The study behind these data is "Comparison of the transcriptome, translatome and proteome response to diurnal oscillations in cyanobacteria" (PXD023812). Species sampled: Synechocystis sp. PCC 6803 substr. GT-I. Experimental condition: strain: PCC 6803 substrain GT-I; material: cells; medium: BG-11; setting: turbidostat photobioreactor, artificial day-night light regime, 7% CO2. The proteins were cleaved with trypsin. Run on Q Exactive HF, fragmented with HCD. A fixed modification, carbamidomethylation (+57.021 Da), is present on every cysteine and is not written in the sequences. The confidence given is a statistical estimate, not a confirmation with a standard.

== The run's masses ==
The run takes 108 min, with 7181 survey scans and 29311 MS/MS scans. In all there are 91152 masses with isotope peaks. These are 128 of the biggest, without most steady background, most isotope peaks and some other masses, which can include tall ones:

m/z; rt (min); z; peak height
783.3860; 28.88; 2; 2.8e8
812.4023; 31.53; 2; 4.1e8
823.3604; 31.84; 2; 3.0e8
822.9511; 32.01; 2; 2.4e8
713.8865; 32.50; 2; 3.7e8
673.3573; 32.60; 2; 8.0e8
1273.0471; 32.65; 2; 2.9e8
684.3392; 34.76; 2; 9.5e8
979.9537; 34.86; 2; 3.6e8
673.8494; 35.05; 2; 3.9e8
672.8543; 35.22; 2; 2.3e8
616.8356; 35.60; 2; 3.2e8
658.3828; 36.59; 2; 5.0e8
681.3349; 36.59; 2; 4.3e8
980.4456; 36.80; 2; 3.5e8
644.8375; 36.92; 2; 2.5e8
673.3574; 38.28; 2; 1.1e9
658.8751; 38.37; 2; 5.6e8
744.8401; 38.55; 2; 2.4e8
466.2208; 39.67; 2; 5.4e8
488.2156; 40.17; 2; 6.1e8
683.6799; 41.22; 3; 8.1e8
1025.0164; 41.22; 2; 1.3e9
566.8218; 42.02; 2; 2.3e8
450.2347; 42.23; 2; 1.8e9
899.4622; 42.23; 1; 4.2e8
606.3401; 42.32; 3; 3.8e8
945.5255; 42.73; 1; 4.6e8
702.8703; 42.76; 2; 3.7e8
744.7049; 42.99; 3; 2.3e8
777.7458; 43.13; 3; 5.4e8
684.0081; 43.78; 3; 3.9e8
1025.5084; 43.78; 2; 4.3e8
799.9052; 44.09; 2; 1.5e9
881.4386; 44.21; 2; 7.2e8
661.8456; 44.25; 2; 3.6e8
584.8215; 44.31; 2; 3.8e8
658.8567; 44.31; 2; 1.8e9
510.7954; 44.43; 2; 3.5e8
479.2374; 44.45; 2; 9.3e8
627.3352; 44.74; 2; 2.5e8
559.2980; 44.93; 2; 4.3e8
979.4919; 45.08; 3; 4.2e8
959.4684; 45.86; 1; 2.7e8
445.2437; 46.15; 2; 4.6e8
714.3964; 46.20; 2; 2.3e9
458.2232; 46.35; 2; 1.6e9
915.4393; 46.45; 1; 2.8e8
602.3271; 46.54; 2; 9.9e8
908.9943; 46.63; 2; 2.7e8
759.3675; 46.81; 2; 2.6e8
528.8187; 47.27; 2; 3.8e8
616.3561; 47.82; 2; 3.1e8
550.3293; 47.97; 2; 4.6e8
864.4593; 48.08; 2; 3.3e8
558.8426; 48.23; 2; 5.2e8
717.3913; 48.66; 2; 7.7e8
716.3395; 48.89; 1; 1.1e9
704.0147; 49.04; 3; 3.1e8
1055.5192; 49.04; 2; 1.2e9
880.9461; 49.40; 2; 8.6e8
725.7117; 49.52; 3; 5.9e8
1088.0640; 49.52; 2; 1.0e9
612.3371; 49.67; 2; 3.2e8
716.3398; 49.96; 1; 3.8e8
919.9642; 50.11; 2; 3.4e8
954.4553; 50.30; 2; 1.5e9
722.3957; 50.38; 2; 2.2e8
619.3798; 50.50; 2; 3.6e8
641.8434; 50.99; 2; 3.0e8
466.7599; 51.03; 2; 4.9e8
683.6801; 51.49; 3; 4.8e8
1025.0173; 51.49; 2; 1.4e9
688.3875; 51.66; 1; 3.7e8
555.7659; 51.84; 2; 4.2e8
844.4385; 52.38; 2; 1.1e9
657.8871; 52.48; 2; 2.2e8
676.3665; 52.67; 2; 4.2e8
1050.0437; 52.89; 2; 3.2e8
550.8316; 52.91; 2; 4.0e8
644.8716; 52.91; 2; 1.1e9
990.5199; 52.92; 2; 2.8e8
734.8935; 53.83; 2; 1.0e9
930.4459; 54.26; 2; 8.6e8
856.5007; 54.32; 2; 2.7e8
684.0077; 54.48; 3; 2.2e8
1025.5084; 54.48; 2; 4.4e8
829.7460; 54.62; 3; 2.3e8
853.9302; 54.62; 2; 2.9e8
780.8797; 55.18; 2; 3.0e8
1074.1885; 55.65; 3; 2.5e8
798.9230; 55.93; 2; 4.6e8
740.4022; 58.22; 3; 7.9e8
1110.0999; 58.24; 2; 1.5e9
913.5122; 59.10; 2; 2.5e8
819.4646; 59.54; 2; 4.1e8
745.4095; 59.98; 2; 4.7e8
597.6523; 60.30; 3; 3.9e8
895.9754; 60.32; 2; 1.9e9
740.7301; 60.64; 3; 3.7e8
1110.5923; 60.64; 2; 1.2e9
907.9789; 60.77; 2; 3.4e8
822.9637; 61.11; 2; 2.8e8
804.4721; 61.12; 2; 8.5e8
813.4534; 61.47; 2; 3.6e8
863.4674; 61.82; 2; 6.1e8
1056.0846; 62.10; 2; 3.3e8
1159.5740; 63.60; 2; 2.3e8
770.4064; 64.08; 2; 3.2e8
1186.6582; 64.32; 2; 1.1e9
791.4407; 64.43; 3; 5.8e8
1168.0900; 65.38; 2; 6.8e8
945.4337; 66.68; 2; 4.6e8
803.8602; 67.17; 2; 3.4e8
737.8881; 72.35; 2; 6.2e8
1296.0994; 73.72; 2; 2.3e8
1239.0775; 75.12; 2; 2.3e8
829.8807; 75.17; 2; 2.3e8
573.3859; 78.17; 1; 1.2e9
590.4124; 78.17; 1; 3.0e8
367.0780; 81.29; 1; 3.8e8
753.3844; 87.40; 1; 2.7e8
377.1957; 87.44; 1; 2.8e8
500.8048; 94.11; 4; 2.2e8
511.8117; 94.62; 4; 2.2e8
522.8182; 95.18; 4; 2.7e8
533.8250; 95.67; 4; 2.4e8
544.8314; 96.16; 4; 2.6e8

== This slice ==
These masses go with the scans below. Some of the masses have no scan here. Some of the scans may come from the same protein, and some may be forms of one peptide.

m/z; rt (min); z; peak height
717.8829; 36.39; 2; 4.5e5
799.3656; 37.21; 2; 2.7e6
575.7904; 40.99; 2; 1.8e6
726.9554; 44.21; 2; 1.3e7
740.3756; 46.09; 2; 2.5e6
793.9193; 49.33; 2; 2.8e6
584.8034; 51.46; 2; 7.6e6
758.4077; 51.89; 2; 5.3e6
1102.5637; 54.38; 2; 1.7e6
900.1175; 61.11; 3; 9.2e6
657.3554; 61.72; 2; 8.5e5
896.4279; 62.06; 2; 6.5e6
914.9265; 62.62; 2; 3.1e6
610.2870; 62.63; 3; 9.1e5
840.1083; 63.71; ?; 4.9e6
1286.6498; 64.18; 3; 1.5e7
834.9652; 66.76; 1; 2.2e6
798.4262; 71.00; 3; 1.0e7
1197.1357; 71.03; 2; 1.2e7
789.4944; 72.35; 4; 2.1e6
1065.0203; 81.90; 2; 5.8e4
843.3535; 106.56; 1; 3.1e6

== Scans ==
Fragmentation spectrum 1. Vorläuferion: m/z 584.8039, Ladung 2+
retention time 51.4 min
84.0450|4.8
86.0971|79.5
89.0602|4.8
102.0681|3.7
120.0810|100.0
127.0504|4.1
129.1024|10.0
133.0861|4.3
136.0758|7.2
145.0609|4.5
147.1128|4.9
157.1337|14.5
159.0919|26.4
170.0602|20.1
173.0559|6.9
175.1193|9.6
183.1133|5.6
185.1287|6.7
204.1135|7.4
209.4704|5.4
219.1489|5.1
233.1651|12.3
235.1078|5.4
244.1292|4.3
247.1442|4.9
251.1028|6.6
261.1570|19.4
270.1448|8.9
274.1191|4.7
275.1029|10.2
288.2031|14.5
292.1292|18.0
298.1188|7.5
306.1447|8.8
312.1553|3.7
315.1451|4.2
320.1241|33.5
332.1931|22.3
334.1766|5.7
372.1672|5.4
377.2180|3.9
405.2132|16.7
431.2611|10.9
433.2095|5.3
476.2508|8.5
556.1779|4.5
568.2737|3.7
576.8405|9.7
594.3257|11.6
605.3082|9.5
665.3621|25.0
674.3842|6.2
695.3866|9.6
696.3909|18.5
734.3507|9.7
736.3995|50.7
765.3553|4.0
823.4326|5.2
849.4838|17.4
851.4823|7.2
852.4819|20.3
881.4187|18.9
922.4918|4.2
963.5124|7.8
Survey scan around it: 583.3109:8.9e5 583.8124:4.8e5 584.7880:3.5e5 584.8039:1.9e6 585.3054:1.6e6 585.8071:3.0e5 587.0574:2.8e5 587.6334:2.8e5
Top candidate: N[+0.9840]GFLAAYVANK [98%]
Fragment matches:
- imm L/I, 86.10
- imm F, 120.08
- y1-H2O, 129.10
- imm Y, 136.08
- a2, 145.06
- y1, 147.11
- internal-LA-CO, 157.13
- b2, 173.06
- internal-LA, 185.13
- internal-AY, 235.11
- y2-NH3, 244.13
- y2, 261.16
- a3, 292.13
- internal-AAY, 306.14
- b3, 320.12
- y3, 332.19
- internal-AYV, 334.18
- a4, 405.21
- y4, 431.26
- b4, 433.21
- y5, 594.33
- y6, 665.36
- y7, 736.40
- y8, 849.48

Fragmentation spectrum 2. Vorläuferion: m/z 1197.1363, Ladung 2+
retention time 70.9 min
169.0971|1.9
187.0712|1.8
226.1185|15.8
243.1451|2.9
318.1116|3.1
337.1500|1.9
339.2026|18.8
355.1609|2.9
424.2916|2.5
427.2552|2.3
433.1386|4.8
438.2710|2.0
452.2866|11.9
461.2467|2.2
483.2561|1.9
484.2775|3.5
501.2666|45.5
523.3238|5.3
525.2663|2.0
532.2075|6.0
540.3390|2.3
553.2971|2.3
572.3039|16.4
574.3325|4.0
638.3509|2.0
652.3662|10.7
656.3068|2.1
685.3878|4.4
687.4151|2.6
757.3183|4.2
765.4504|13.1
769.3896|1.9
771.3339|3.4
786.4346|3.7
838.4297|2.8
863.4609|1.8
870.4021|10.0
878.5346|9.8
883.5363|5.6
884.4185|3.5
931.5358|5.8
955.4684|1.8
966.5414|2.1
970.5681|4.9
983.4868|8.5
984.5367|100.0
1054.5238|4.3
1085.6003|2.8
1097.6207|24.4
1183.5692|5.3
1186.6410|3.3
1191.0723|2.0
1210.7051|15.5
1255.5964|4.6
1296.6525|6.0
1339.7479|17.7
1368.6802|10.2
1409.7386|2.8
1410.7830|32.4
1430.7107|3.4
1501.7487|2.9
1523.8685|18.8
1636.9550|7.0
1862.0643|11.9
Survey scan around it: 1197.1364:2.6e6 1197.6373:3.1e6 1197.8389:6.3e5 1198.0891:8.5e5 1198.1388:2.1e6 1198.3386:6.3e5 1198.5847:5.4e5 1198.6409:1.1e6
Top candidate: VDMGEPQLLAELIPTTLAPAGEK [99%]
Fragment matches:
- internal-AP, 169.10
- internal-GE, 187.07
- internal-PQ, 226.12
- internal-MGE, 318.11
- internal-EPQ-H2O, 337.15
- internal-PQL, 339.20
- internal-EPQ, 355.16
- internal-LLAE, 427.26
- internal-DMGE, 433.14
- internal-PQLL, 452.29
- y5-H2O, 483.26
- internal-PTTLA, 484.28
- y5, 501.27
- internal-PQLLA, 523.32
- b5, 532.21
- y6, 572.30
- internal-PQLLAE, 652.37
- y7, 685.39
- b7, 757.32
- y8, 786.43
- b8, 870.40
- y18++, 931.54
- b9, 983.49
- y10, 984.54
- b10, 1054.52
- y11, 1097.62
- b11, 1183.57
- y12, 1210.71
- b12, 1296.65
- y13, 1339.75
- b13, 1409.74
- y14, 1410.78
- y15, 1523.87
- y16, 1636.96
- y18, 1862.06

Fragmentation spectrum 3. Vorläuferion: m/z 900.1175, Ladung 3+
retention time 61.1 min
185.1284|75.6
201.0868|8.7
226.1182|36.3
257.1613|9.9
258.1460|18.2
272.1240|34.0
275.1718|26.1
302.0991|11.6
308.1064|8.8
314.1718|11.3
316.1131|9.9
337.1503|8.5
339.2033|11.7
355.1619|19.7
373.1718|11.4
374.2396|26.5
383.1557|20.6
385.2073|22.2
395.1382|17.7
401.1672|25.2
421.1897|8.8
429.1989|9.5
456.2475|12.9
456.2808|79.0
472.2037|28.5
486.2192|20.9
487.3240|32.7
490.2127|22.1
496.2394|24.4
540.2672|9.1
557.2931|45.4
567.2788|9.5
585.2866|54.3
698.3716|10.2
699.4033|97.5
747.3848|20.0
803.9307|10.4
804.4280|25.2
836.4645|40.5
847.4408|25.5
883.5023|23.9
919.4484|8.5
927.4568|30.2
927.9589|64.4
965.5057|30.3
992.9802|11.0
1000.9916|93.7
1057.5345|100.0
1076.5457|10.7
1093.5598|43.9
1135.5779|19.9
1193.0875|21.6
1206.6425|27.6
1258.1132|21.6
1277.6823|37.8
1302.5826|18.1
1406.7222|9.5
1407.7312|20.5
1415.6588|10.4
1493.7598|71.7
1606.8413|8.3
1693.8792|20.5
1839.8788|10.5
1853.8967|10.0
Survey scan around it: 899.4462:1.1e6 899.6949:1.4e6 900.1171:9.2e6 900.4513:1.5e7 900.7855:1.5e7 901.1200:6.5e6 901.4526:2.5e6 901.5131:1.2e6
Top candidate: LAEDGVIFCSISEALQEHPDLVQK [99%]
Fragment matches:
- b2, 185.13
- internal-AE, 201.09
- y2-H2O, 257.16
- y2-NH3, 258.15
- internal-DGV, 272.12
- y2, 275.17
- internal-EDG, 302.10
- internal-FC, 308.11
- b3, 314.17
- internal-AED, 316.11
- y3, 374.24
- internal-DGVI, 385.21
- internal-FCS, 395.14
- internal-EDGV, 401.17
- internal-IFC, 421.19
- b4, 429.20
- internal-DLVQ, 456.25
- b5, 486.22
- y4, 487.32
- a6, 557.29
- b6-H2O, 567.28
- b6, 585.29
- b7, 698.37
- y6, 699.40
- y13++, 747.38
- y14++, 803.93
- y7, 836.46
- y15++, 847.44
- y16++, 927.46
- y16++ 13C, 927.96
- y8, 965.51
- y17++, 1000.99
- y18++, 1057.53
- y9-NH3, 1076.55
- y9, 1093.56
- y20++, 1135.58
- y21++, 1193.09
- y10, 1206.64
- y11, 1277.68
- y12, 1406.72
- y13, 1493.76
- y14, 1606.84
- y15, 1693.88
- y16, 1853.90

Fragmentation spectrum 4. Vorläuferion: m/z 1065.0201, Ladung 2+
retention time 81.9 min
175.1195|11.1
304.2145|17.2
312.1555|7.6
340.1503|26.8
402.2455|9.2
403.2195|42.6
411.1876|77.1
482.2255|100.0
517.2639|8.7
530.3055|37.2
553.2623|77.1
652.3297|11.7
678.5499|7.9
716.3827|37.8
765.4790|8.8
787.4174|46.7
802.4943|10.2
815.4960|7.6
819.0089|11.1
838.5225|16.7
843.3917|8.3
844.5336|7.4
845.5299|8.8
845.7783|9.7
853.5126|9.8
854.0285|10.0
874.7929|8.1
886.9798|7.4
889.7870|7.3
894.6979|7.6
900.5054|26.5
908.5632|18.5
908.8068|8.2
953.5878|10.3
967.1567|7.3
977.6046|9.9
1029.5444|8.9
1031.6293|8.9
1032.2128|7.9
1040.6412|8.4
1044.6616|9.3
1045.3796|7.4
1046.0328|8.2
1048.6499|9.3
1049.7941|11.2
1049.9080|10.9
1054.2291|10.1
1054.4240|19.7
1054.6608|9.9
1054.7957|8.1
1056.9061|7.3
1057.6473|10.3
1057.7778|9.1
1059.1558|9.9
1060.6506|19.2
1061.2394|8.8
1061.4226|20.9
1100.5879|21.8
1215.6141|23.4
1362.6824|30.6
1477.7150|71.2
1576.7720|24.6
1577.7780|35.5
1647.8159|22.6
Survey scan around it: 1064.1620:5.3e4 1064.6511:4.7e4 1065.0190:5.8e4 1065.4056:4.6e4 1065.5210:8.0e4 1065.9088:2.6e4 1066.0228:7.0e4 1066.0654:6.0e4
Top candidate: [-17.0265]-QDIAAAVDFDAELAWQNLR [99%]
Fragment matches:
- y1, 175.12
- a3, 312.16
- b3, 340.15
- y3, 402.25
- b4, 411.19
- b5, 482.23
- y4, 530.31
- b6, 553.26
- b7, 652.33
- y5, 716.38
- y6, 787.42
- y7, 900.51
- y8, 1029.54
- y9, 1100.59
- y10, 1215.61
- y11, 1362.68
- y12, 1477.72
- y13, 1576.77
- y13 13C, 1577.78
- y14, 1647.82

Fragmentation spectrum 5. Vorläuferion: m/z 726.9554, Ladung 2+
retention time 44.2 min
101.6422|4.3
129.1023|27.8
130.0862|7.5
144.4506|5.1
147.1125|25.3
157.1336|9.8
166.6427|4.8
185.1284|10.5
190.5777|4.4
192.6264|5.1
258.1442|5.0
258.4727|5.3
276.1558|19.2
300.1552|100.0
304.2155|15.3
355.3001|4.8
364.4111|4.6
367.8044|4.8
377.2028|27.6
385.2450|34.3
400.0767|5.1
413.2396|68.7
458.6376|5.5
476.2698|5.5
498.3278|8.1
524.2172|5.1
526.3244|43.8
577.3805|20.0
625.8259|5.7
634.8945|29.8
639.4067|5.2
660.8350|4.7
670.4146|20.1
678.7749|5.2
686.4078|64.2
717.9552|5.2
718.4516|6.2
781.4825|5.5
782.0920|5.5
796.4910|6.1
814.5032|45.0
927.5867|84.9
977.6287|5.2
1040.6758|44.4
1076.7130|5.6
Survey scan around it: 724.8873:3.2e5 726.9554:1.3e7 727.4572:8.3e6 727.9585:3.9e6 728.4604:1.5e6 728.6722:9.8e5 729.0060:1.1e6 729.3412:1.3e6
Top candidate: LADLIIKPIVTEK [99%]
Fragment matches:
- y1-H2O, 129.10
- y1-NH3, 130.09
- y1, 147.11
- a2, 157.13
- b2, 185.13
- y2-H2O, 258.14
- y2, 276.16
- b3, 300.16
- y3, 377.20
- a4, 385.25
- b4, 413.24
- y4, 476.27
- a5, 498.33
- b5, 526.32
- y10++, 577.38
- y11++, 634.89
- b6, 639.41
- y12++, 670.41
- y6, 686.41
- prec-H2O++, 717.96
- prec-H2O++ 13C, 718.45
- y7-H2O, 796.49
- y7, 814.50
- y8, 927.59
- y9, 1040.68
- b10, 1076.71

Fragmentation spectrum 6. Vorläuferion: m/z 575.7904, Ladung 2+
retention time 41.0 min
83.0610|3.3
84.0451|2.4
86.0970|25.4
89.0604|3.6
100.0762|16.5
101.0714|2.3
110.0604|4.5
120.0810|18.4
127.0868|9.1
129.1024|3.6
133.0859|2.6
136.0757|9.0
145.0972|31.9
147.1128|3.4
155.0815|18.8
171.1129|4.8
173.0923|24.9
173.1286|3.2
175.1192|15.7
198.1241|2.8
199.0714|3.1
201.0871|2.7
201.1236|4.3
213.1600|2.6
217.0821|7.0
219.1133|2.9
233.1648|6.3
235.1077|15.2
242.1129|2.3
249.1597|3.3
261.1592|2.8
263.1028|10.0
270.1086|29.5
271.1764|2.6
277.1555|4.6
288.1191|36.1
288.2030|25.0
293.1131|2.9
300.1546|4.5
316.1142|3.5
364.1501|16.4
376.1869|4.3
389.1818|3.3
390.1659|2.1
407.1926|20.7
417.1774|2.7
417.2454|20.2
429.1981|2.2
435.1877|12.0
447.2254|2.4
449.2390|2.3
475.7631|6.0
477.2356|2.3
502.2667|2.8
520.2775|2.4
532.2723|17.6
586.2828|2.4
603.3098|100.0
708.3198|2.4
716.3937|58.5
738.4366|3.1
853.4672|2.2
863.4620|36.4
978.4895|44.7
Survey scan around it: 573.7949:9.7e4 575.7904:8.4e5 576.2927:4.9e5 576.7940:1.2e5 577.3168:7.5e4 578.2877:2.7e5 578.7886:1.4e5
Top candidate: ATDFIADEIR [99%]
Fragment matches:
- imm E-H2O, 84.05
- imm L/I, 86.10
- imm F, 120.08
- a2, 145.10
- b2-H2O, 155.08
- b2, 173.09
- y1, 175.12
- internal-TD-H2O, 199.07
- internal-TD, 217.08
- internal-FI-CO, 233.16
- internal-DF-CO, 235.11
- internal-FI, 261.16
- internal-DF, 263.10
- b3-H2O, 270.11
- y2-NH3, 271.18
- b3, 288.12
- y2, 288.20
- internal-IAD, 300.15
- internal-ADE, 316.11
- internal-TDF, 364.15
- internal-DFI, 376.19
- a4, 407.19
- b4-H2O, 417.18
- y3, 417.25
- internal-IADE, 429.20
- b4, 435.19
- internal-DFIA, 447.23
- internal-TDFI, 477.24
- y4, 532.27
- y5-NH3, 586.28
- y5, 603.31
- y6, 716.39
- y7, 863.46
- y8, 978.49

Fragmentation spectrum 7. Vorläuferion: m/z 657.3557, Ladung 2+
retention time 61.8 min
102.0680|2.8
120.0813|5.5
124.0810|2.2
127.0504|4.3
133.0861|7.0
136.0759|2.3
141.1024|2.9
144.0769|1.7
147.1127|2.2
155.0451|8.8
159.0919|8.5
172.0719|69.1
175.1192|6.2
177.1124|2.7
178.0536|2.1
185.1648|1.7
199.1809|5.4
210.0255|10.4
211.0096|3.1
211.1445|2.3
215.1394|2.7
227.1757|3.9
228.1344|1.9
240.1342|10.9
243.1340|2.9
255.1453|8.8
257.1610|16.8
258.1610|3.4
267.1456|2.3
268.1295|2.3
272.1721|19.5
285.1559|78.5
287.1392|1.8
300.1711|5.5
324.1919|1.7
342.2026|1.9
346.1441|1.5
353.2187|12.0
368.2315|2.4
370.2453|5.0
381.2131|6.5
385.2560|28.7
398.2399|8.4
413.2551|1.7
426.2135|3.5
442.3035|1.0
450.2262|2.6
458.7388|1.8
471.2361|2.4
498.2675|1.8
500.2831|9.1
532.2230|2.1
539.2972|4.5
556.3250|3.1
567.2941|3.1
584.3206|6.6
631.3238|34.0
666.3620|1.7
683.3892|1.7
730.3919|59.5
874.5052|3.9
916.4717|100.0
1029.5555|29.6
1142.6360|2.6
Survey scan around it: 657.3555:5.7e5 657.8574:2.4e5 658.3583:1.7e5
Top candidate: GNLLWVMDLPR [99%]
Fragment matches:
- a2, 144.08
- b2-NH3, 155.05
- imm W, 159.09
- b2, 172.07
- y1, 175.12
- internal-LL-CO, 199.18
- internal-LP, 211.14
- internal-LL, 227.18
- internal-NL, 228.13
- y2-NH3, 255.15
- a3, 257.16
- b3-H2O, 267.15
- b3-NH3, 268.13
- y2, 272.17
- b3, 285.16
- internal-LW, 300.17
- internal-VMD, 346.14
- y3-NH3, 368.23
- a4, 370.25
- b4-NH3, 381.21
- y3, 385.26
- b4, 398.24
- internal-LLW, 413.26
- y7-NH3++, 450.23
- y7++, 458.74
- y4, 500.28
- internal-WVMD, 532.22
- a5, 556.33
- b5-NH3, 567.29
- b5, 584.32
- y5, 631.32
- b6-NH3, 666.36
- b6, 683.39
- y6, 730.39
- y7, 916.47
- y8, 1029.56
- y9, 1142.64

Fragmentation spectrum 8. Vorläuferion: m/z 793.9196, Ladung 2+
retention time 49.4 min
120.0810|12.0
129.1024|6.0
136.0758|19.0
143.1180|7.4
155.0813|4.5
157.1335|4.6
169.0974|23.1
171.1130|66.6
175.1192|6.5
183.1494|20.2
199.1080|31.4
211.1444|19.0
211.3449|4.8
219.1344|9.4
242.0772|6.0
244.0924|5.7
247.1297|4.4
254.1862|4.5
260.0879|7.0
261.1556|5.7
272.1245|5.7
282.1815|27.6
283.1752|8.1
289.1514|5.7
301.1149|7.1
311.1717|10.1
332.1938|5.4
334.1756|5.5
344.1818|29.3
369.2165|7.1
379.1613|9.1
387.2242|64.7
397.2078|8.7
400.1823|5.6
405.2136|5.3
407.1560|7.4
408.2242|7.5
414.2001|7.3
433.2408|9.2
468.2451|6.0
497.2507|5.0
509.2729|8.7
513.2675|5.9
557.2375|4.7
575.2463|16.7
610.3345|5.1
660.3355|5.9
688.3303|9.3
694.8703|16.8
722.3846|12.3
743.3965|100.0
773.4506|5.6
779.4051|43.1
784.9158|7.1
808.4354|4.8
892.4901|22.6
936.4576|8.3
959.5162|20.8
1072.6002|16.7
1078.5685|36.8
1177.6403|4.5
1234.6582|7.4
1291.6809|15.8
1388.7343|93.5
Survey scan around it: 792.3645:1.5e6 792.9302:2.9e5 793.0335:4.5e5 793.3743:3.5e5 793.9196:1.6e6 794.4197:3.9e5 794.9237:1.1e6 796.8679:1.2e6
Top candidate: TPPGGVWLGPSSIYR [99%]
Fragment matches:
- imm Y, 136.08
- internal-PG, 155.08
- a2, 171.11
- y1, 175.12
- b2, 199.11
- internal-PSS, 272.12
- internal-PGGV, 311.17
- internal-PPGGV, 408.22
- internal-PGGVW, 497.25
- b6, 509.27
- internal-PGGVWL, 610.33
- y13++, 694.87
- y6, 722.38
- y14++, 743.40
- y7, 779.41
- prec-H2O++, 784.92
- b8, 808.44
- y8, 892.49
- y9, 1078.57
- y10, 1177.64
- y11, 1234.66
- y12, 1291.68
- y13, 1388.73

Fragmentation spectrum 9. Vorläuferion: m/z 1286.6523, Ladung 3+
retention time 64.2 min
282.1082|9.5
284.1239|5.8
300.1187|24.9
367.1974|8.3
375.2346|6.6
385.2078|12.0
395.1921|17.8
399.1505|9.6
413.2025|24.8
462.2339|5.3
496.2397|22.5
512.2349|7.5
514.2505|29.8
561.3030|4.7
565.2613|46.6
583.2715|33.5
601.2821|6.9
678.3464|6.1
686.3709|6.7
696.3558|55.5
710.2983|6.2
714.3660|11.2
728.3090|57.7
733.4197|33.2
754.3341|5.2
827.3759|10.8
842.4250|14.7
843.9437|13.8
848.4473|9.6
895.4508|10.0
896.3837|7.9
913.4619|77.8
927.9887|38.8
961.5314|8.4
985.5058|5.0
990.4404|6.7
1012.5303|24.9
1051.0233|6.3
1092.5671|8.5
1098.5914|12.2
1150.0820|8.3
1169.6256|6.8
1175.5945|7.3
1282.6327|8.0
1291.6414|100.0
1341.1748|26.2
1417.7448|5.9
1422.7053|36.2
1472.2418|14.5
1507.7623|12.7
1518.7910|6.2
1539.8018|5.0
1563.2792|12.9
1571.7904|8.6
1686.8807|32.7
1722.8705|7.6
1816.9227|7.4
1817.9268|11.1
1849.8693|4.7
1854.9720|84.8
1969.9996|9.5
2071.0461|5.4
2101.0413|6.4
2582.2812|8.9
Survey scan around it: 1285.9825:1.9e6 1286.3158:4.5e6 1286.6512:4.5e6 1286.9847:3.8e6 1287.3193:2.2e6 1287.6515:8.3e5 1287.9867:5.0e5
Top candidate: no confident match

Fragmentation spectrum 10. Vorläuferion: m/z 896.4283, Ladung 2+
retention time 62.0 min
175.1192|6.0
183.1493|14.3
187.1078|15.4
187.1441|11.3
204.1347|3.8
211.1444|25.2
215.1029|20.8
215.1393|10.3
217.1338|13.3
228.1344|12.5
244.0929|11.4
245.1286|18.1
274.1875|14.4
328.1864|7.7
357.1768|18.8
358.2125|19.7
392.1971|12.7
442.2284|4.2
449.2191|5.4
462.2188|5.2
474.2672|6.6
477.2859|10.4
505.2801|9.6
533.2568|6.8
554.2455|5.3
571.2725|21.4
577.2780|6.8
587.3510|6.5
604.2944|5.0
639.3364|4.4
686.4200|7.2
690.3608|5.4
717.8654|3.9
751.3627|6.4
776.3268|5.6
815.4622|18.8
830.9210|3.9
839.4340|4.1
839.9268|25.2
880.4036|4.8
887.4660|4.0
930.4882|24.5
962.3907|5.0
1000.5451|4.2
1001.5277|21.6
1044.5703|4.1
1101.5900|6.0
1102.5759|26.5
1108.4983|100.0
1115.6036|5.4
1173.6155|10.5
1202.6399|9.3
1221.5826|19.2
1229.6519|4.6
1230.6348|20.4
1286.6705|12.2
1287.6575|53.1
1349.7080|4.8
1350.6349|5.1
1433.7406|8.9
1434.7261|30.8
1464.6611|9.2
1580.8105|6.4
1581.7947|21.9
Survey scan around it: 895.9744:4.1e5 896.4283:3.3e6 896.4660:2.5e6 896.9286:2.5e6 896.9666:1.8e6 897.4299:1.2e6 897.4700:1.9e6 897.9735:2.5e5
Top candidate: DVLNELPMEFAAEADK [99%]
Fragment matches:
- a2, 187.11
- b2, 215.10
- b3, 328.19
- internal-LNE, 357.18
- b4, 442.23
- y4, 462.22
- y5, 533.26
- b5-NH3, 554.25
- b5, 571.27
- y6, 604.29
- y7, 751.36
- y8, 880.40
- y10, 1108.50
- y11, 1221.58
- y12, 1350.63
- y13, 1464.66
Likely interfering peptide: LPFFGGATANEVLAEVR, charge 2, m/z 895.97; its peaks: y1 175.12, b2 211.14, y2 274.19, b3 358.21, y4 474.27, b4 505.28, y5 587.35, y6 686.42, b7 690.36, y7 815.46, y9 1000.55, y10 1101.59, y12 1229.65, y13 1286.67, y14 1433.74, y15 1580.81

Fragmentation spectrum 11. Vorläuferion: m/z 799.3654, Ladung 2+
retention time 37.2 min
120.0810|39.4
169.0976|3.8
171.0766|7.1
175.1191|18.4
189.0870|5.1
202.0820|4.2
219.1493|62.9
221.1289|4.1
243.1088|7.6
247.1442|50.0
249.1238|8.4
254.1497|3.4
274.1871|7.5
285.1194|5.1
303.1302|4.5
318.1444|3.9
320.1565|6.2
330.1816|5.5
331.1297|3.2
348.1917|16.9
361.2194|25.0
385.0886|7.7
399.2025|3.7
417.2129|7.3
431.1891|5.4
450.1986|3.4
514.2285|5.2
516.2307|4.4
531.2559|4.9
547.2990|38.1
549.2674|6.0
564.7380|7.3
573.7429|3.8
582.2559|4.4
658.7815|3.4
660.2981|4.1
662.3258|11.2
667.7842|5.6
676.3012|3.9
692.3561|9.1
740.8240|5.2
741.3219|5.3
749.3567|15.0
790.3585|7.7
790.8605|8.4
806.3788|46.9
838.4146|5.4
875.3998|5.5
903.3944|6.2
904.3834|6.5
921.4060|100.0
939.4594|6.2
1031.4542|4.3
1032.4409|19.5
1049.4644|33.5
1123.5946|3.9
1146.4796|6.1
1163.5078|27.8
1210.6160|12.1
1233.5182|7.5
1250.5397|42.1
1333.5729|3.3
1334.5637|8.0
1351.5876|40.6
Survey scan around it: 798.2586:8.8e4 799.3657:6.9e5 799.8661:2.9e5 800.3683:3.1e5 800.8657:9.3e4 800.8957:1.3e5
Top candidate: VFTSNQN[+0.9840]GSDWSVR [99%]
Fragment matches:
- imm F, 120.08
- internal-TS-H2O, 171.08
- y1, 175.12
- internal-TS, 189.09
- internal-SN, 202.08
- a2, 219.15
- internal-FT-CO, 221.13
- internal-NQ, 243.11
- b2, 247.14
- internal-FT, 249.12
- y2, 274.19
- internal-TSN-H2O, 285.12
- internal-TSN, 303.13
- b3-H2O, 330.18
- b3, 348.19
- y3, 361.22
- b4-H2O, 417.21
- internal-TSNQ, 431.19
- internal-FTSN, 450.20
- y9-H2O++, 516.23
- b5-H2O, 531.26
- y4, 547.30
- b5, 549.27
- y10-NH3++, 573.74
- y10++, 582.26
- b6-NH3, 660.30
- y5, 662.33
- y12-NH3++, 667.78
- y12++, 676.30
- y13-H2O++, 740.82
- y13-NH3++, 741.32
- y6, 749.36
- prec-H2O++, 790.36
- prec-H2O++ 13C, 790.86
- y7, 806.38
- y8-H2O, 903.39
- y8-NH3, 904.38
- y8, 921.41
- y9-H2O, 1031.45
- y9-NH3, 1032.44
- y9, 1049.46
- y10-NH3, 1146.48
- y10, 1163.51
- y11-NH3, 1233.52
- y11, 1250.54
- y12-H2O, 1333.57
- y12-NH3, 1334.56
- y12, 1351.59

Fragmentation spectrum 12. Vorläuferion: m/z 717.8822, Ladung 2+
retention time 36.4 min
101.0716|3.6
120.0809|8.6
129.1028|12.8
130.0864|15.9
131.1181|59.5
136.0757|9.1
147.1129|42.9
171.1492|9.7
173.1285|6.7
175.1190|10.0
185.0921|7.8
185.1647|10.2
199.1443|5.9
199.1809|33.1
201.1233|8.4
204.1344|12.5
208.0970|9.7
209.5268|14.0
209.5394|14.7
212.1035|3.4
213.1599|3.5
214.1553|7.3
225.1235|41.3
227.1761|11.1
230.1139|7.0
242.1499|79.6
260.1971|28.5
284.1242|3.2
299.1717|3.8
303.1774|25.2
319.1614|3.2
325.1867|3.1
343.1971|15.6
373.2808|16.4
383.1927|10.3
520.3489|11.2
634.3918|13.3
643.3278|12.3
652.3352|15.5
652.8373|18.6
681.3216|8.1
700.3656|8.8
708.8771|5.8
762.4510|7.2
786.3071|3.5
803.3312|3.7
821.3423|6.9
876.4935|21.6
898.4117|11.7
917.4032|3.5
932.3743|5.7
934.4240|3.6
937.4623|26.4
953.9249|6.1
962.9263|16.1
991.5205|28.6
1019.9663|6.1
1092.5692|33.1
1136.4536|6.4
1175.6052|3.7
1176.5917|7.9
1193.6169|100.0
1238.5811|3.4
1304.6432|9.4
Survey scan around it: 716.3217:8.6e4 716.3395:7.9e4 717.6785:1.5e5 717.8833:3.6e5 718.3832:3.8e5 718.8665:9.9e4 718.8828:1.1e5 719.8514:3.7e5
Top candidate: IQTTDNQNFIIK [99%]
Fragment matches:
- imm Q, 101.07
- imm F, 120.08
- y1-H2O, 129.10
- y1-NH3, 130.09
- y1, 147.11
- internal-II-CO, 199.18
- internal-QT-H2O, 212.10
- a2, 214.16
- b2-NH3, 225.12
- internal-II, 227.18
- internal-QT, 230.11
- b2, 242.15
- y2, 260.20
- b3-H2O, 325.19
- b3, 343.20
- y3, 373.28
- y4, 520.35
- y5, 634.39
- y11-H2O++, 652.34
- y11-H2O++ 13C, 652.84
- prec-H2O++, 708.88
- y6, 762.45
- y7, 876.49
- y8, 991.52
- y9, 1092.57
- y10-H2O, 1175.61
- y10-NH3, 1176.59
- y10, 1193.62
- y11-NH3, 1304.64

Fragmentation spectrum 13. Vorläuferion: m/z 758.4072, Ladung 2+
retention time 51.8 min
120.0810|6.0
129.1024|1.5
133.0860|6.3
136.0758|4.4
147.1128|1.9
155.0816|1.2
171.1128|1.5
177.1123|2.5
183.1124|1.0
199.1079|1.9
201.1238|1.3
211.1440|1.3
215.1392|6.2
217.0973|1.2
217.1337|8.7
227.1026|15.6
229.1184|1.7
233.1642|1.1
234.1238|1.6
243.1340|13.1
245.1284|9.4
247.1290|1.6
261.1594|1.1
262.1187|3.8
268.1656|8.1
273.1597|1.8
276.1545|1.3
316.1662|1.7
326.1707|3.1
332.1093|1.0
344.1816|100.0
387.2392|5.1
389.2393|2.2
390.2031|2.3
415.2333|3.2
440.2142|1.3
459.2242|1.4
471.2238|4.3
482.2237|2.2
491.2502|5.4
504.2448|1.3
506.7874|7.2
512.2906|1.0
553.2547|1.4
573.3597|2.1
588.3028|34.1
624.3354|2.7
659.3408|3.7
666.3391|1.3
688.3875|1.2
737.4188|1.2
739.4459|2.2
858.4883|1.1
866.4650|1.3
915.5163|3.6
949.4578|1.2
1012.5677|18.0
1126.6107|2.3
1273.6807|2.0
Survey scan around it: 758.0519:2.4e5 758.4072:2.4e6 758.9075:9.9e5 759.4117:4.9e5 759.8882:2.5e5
Top candidate: LEFNPGVADAIIEK [99%]
Fragment matches:
- imm F, 120.08
- y1-H2O, 129.10
- y1, 147.11
- a2, 215.14
- b2, 243.13
- y2, 276.15
- y3, 389.24
- b3, 390.20
- internal-PGVAD, 440.21
- b4, 504.24
- y10++, 506.79
- y5, 573.36
- y6, 688.39
- y8, 858.49
- y9, 915.52
- y10, 1012.57
- y11, 1126.61
- y12, 1273.68

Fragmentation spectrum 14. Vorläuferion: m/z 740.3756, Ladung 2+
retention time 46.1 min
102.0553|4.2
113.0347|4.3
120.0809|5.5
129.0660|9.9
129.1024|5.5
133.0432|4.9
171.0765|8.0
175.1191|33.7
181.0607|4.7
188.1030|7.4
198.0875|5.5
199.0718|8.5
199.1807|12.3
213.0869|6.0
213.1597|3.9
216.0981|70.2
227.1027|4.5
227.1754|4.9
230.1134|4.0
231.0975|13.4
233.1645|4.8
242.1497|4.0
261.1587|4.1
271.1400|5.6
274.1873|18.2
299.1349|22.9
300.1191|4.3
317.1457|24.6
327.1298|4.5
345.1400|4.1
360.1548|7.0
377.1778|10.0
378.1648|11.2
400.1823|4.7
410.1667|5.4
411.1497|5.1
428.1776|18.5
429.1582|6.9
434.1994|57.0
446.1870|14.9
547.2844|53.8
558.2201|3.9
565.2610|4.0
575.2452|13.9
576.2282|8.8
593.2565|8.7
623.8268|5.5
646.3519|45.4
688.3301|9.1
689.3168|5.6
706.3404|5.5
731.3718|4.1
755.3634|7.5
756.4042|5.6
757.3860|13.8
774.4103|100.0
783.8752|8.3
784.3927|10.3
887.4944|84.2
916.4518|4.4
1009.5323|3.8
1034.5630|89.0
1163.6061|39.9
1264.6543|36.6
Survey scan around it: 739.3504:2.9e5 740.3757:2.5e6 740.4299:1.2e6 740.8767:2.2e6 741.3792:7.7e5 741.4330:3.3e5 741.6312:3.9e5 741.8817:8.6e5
Top candidate: TNTEFIQVLGSDR [99%]
Fragment matches:
- imm E, 102.06
- imm F, 120.08
- y1, 175.12
- a2, 188.10
- b2-H2O, 198.09
- b2-NH3, 199.07
- internal-TE-H2O, 213.09
- internal-VL, 213.16
- b2, 216.10
- internal-TE, 231.10
- internal-FI-CO, 233.16
- internal-IQ, 242.15
- internal-FI, 261.16
- b3-H2O, 299.13
- b3-NH3, 300.12
- b3, 317.15
- internal-NTE-H2O, 327.13
- internal-NTE, 345.14
- y3-NH3, 360.15
- y3, 377.18
- internal-TEF, 378.16
- b4-H2O, 428.18
- b4-NH3, 429.16
- y4, 434.20
- b4, 446.19
- y5, 547.28
- a5, 565.26
- b5-H2O, 575.25
- b5-NH3, 576.23
- b5, 593.26
- y11-H2O++, 623.83
- y6, 646.35
- b6-H2O, 688.33
- b6-NH3, 689.32
- b6, 706.34
- prec-H2O++, 731.37
- y7-H2O, 756.40
- y7-NH3, 757.39
- y7, 774.41
- y8, 887.49
- y9, 1034.56
- y10, 1163.61
- y11, 1264.65

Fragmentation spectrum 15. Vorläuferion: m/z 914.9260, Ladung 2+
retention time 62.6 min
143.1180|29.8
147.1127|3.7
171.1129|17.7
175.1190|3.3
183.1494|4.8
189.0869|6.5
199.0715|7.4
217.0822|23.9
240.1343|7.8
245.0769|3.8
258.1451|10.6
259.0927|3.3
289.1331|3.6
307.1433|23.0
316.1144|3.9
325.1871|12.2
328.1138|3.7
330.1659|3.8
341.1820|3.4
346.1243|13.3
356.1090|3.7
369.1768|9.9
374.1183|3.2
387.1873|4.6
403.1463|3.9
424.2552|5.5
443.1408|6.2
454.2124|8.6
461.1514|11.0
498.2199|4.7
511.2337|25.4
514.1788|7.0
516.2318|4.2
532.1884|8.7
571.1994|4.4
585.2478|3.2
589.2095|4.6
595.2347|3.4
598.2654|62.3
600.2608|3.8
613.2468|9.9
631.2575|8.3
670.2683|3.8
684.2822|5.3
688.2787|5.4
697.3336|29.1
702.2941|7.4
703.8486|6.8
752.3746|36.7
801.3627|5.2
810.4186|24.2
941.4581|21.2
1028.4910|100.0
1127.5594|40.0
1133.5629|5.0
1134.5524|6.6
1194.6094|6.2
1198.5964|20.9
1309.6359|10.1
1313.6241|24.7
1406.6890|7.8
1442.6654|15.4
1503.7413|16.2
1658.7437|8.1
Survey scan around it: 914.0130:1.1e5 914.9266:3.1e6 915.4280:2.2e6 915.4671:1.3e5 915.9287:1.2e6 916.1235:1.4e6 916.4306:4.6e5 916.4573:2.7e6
Top candidate: GISEEDAVSMLVSGFCK [99%]
Fragment matches:
- a2, 143.12
- y1, 147.11
- b2, 171.11
- internal-SE-CO, 189.09
- internal-SE-H2O, 199.07
- internal-SE, 217.08
- b3-H2O, 240.13
- internal-ED, 245.08
- b3, 258.15
- internal-EE, 259.09
- y2-H2O, 289.13
- y2, 307.14
- internal-EDA, 316.11
- internal-SEE-H2O, 328.11
- internal-ISE, 330.17
- internal-SEE, 346.12
- internal-EED-H2O, 356.11
- b4-H2O, 369.18
- internal-EED, 374.12
- b4, 387.19
- y3, 454.21
- internal-SEED, 461.15
- b5-H2O, 498.22
- y4, 511.23
- b5, 516.23
- y5, 598.27
- b6-H2O, 613.25
- b6, 631.26
- b7-H2O, 684.28
- y6, 697.33
- b7, 702.29
- b8, 801.36
- y7, 810.42
- y8, 941.46
- y9, 1028.49
- y10, 1127.56
- y11, 1198.60
- y12, 1313.62
- y13, 1442.67
- y15, 1658.74

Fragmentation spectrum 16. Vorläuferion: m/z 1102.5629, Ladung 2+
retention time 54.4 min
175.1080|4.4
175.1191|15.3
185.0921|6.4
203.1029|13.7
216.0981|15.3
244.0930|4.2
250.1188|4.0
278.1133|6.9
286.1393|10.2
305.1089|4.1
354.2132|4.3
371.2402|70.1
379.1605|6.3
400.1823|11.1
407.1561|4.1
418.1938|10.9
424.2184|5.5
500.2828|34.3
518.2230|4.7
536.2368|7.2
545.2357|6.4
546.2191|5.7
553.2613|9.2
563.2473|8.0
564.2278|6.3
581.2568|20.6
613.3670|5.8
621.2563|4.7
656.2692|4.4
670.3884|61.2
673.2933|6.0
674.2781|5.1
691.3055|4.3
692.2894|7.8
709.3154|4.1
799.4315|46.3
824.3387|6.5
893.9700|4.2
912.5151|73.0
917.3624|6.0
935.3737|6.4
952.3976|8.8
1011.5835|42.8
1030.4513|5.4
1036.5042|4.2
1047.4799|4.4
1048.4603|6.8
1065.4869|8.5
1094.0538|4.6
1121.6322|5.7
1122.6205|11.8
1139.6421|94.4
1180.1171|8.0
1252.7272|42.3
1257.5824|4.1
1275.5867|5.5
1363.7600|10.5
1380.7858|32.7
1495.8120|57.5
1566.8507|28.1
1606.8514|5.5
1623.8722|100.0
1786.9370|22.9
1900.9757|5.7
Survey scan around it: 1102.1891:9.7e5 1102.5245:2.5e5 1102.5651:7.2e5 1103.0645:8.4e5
Top candidate: TTTNYGADQIQVLEGLEPVR [99%]
Fragment matches:
- a2, 175.11
- y1, 175.12
- b2-H2O, 185.09
- b2, 203.10
- internal-TN, 216.10
- internal-DQ, 244.09
- internal-NY-CO, 250.12
- internal-NY, 278.11
- b3-H2O, 286.14
- y3-NH3, 354.21
- y3, 371.24
- internal-TNY, 379.16
- b4-H2O, 400.18
- internal-YGAD, 407.16
- b4, 418.19
- y4, 500.28
- a5, 553.26
- b5-H2O, 563.25
- b5-NH3, 564.23
- b5, 581.26
- y5, 613.37
- b6-NH3, 621.26
- y6, 670.39
- b7-H2O, 691.31
- b7-NH3, 692.29
- b7, 709.32
- y7, 799.43
- b8, 824.34
- y16++, 893.97
- y8, 912.52
- b9-NH3, 935.37
- b9, 952.40
- y9, 1011.58
- b10-H2O, 1047.48
- b10-NH3, 1048.46
- b10, 1065.49
- prec-NH3++, 1094.05
- y10-H2O, 1121.63
- y10-NH3, 1122.62
- y10, 1139.64
- y11, 1252.73
- b12-NH3, 1275.59
- y12-NH3, 1363.76
- y12, 1380.79
- y13, 1495.81
- y14, 1566.85
- y15-NH3, 1606.85
- y15, 1623.87
- y16, 1786.94
- y17, 1900.98

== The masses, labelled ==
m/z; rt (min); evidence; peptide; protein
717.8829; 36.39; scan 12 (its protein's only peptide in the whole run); IQTTDNQNFIIK; Sll0283 protein (Q55913) (rests on one peptide)
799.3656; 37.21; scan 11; VFTSNQN[+0.9840]GSDWSVR; sll0997
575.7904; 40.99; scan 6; ATDFIADEIR; Slr1931 protein (P74483)
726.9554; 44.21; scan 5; LADLIIKPIVTEK; rplW
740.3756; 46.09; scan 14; TNTEFIQVLGSDR; dapF
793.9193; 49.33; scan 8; TPPGGVWLGPSSIYR; Slr1931 protein (P74483)
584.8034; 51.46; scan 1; N[+0.9840]GFLAAYVANK; sll0997
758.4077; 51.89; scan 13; LEFNPGVADAIIEK; gyrB
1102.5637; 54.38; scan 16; TTTNYGADQIQVLEGLEPVR; gyrB
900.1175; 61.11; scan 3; LAEDGVIFCSISEALQEHPDLVQK; slr0074
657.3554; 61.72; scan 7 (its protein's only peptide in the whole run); GNLLWVMDLPR; Sll1293 protein (P73174) (rests on one peptide)
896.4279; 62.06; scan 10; DVLNELPMEFAAEADK; slr0074
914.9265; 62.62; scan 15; GISEEDAVSMLVSGFCK; slr0074
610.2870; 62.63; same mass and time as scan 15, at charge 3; GISEEDAVSMLVSGFCK; slr0074
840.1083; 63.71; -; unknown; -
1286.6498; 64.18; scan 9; unknown; -
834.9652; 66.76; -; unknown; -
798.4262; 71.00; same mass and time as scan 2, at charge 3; VDMGEPQLLAELIPTTLAPAGEK; dapF
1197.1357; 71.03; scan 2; VDMGEPQLLAELIPTTLAPAGEK; dapF
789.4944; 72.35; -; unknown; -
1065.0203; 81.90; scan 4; [-17.0265]-QDIAAAVDFDAELAWQNLR; hypB
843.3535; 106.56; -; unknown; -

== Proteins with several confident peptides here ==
- Scans 1 and 11: 2 peptides of Probable thylakoid lumen protein sll0997 (sll0997, P73126). These scans cover residues 156-169 and 258-268 of its 339 residues.
- Scans 2 and 14: 2 peptides of Diaminopimelate epimerase (dapF, P74667). These scans cover residues 118-140 and 194-206 of its 279 residues.
- Scans 3, 10 and 15: 3 peptides of Iron-sulfur cluster assembly SufBD family protein slr0074 (slr0074, Q55790). These scans cover residues 143-166 and 437-469 of its 480 residues.
- Scans 6 and 8: 2 peptides of Slr1931 protein (slr1931, P74483). These scans cover residues 62-71 and 121-135 of its 305 residues.
- Scans 13 and 16: 2 peptides of DNA gyrase subunit B (gyrB, P77966). These scans cover residues 4-23 and 367-380 of its 1078 residues.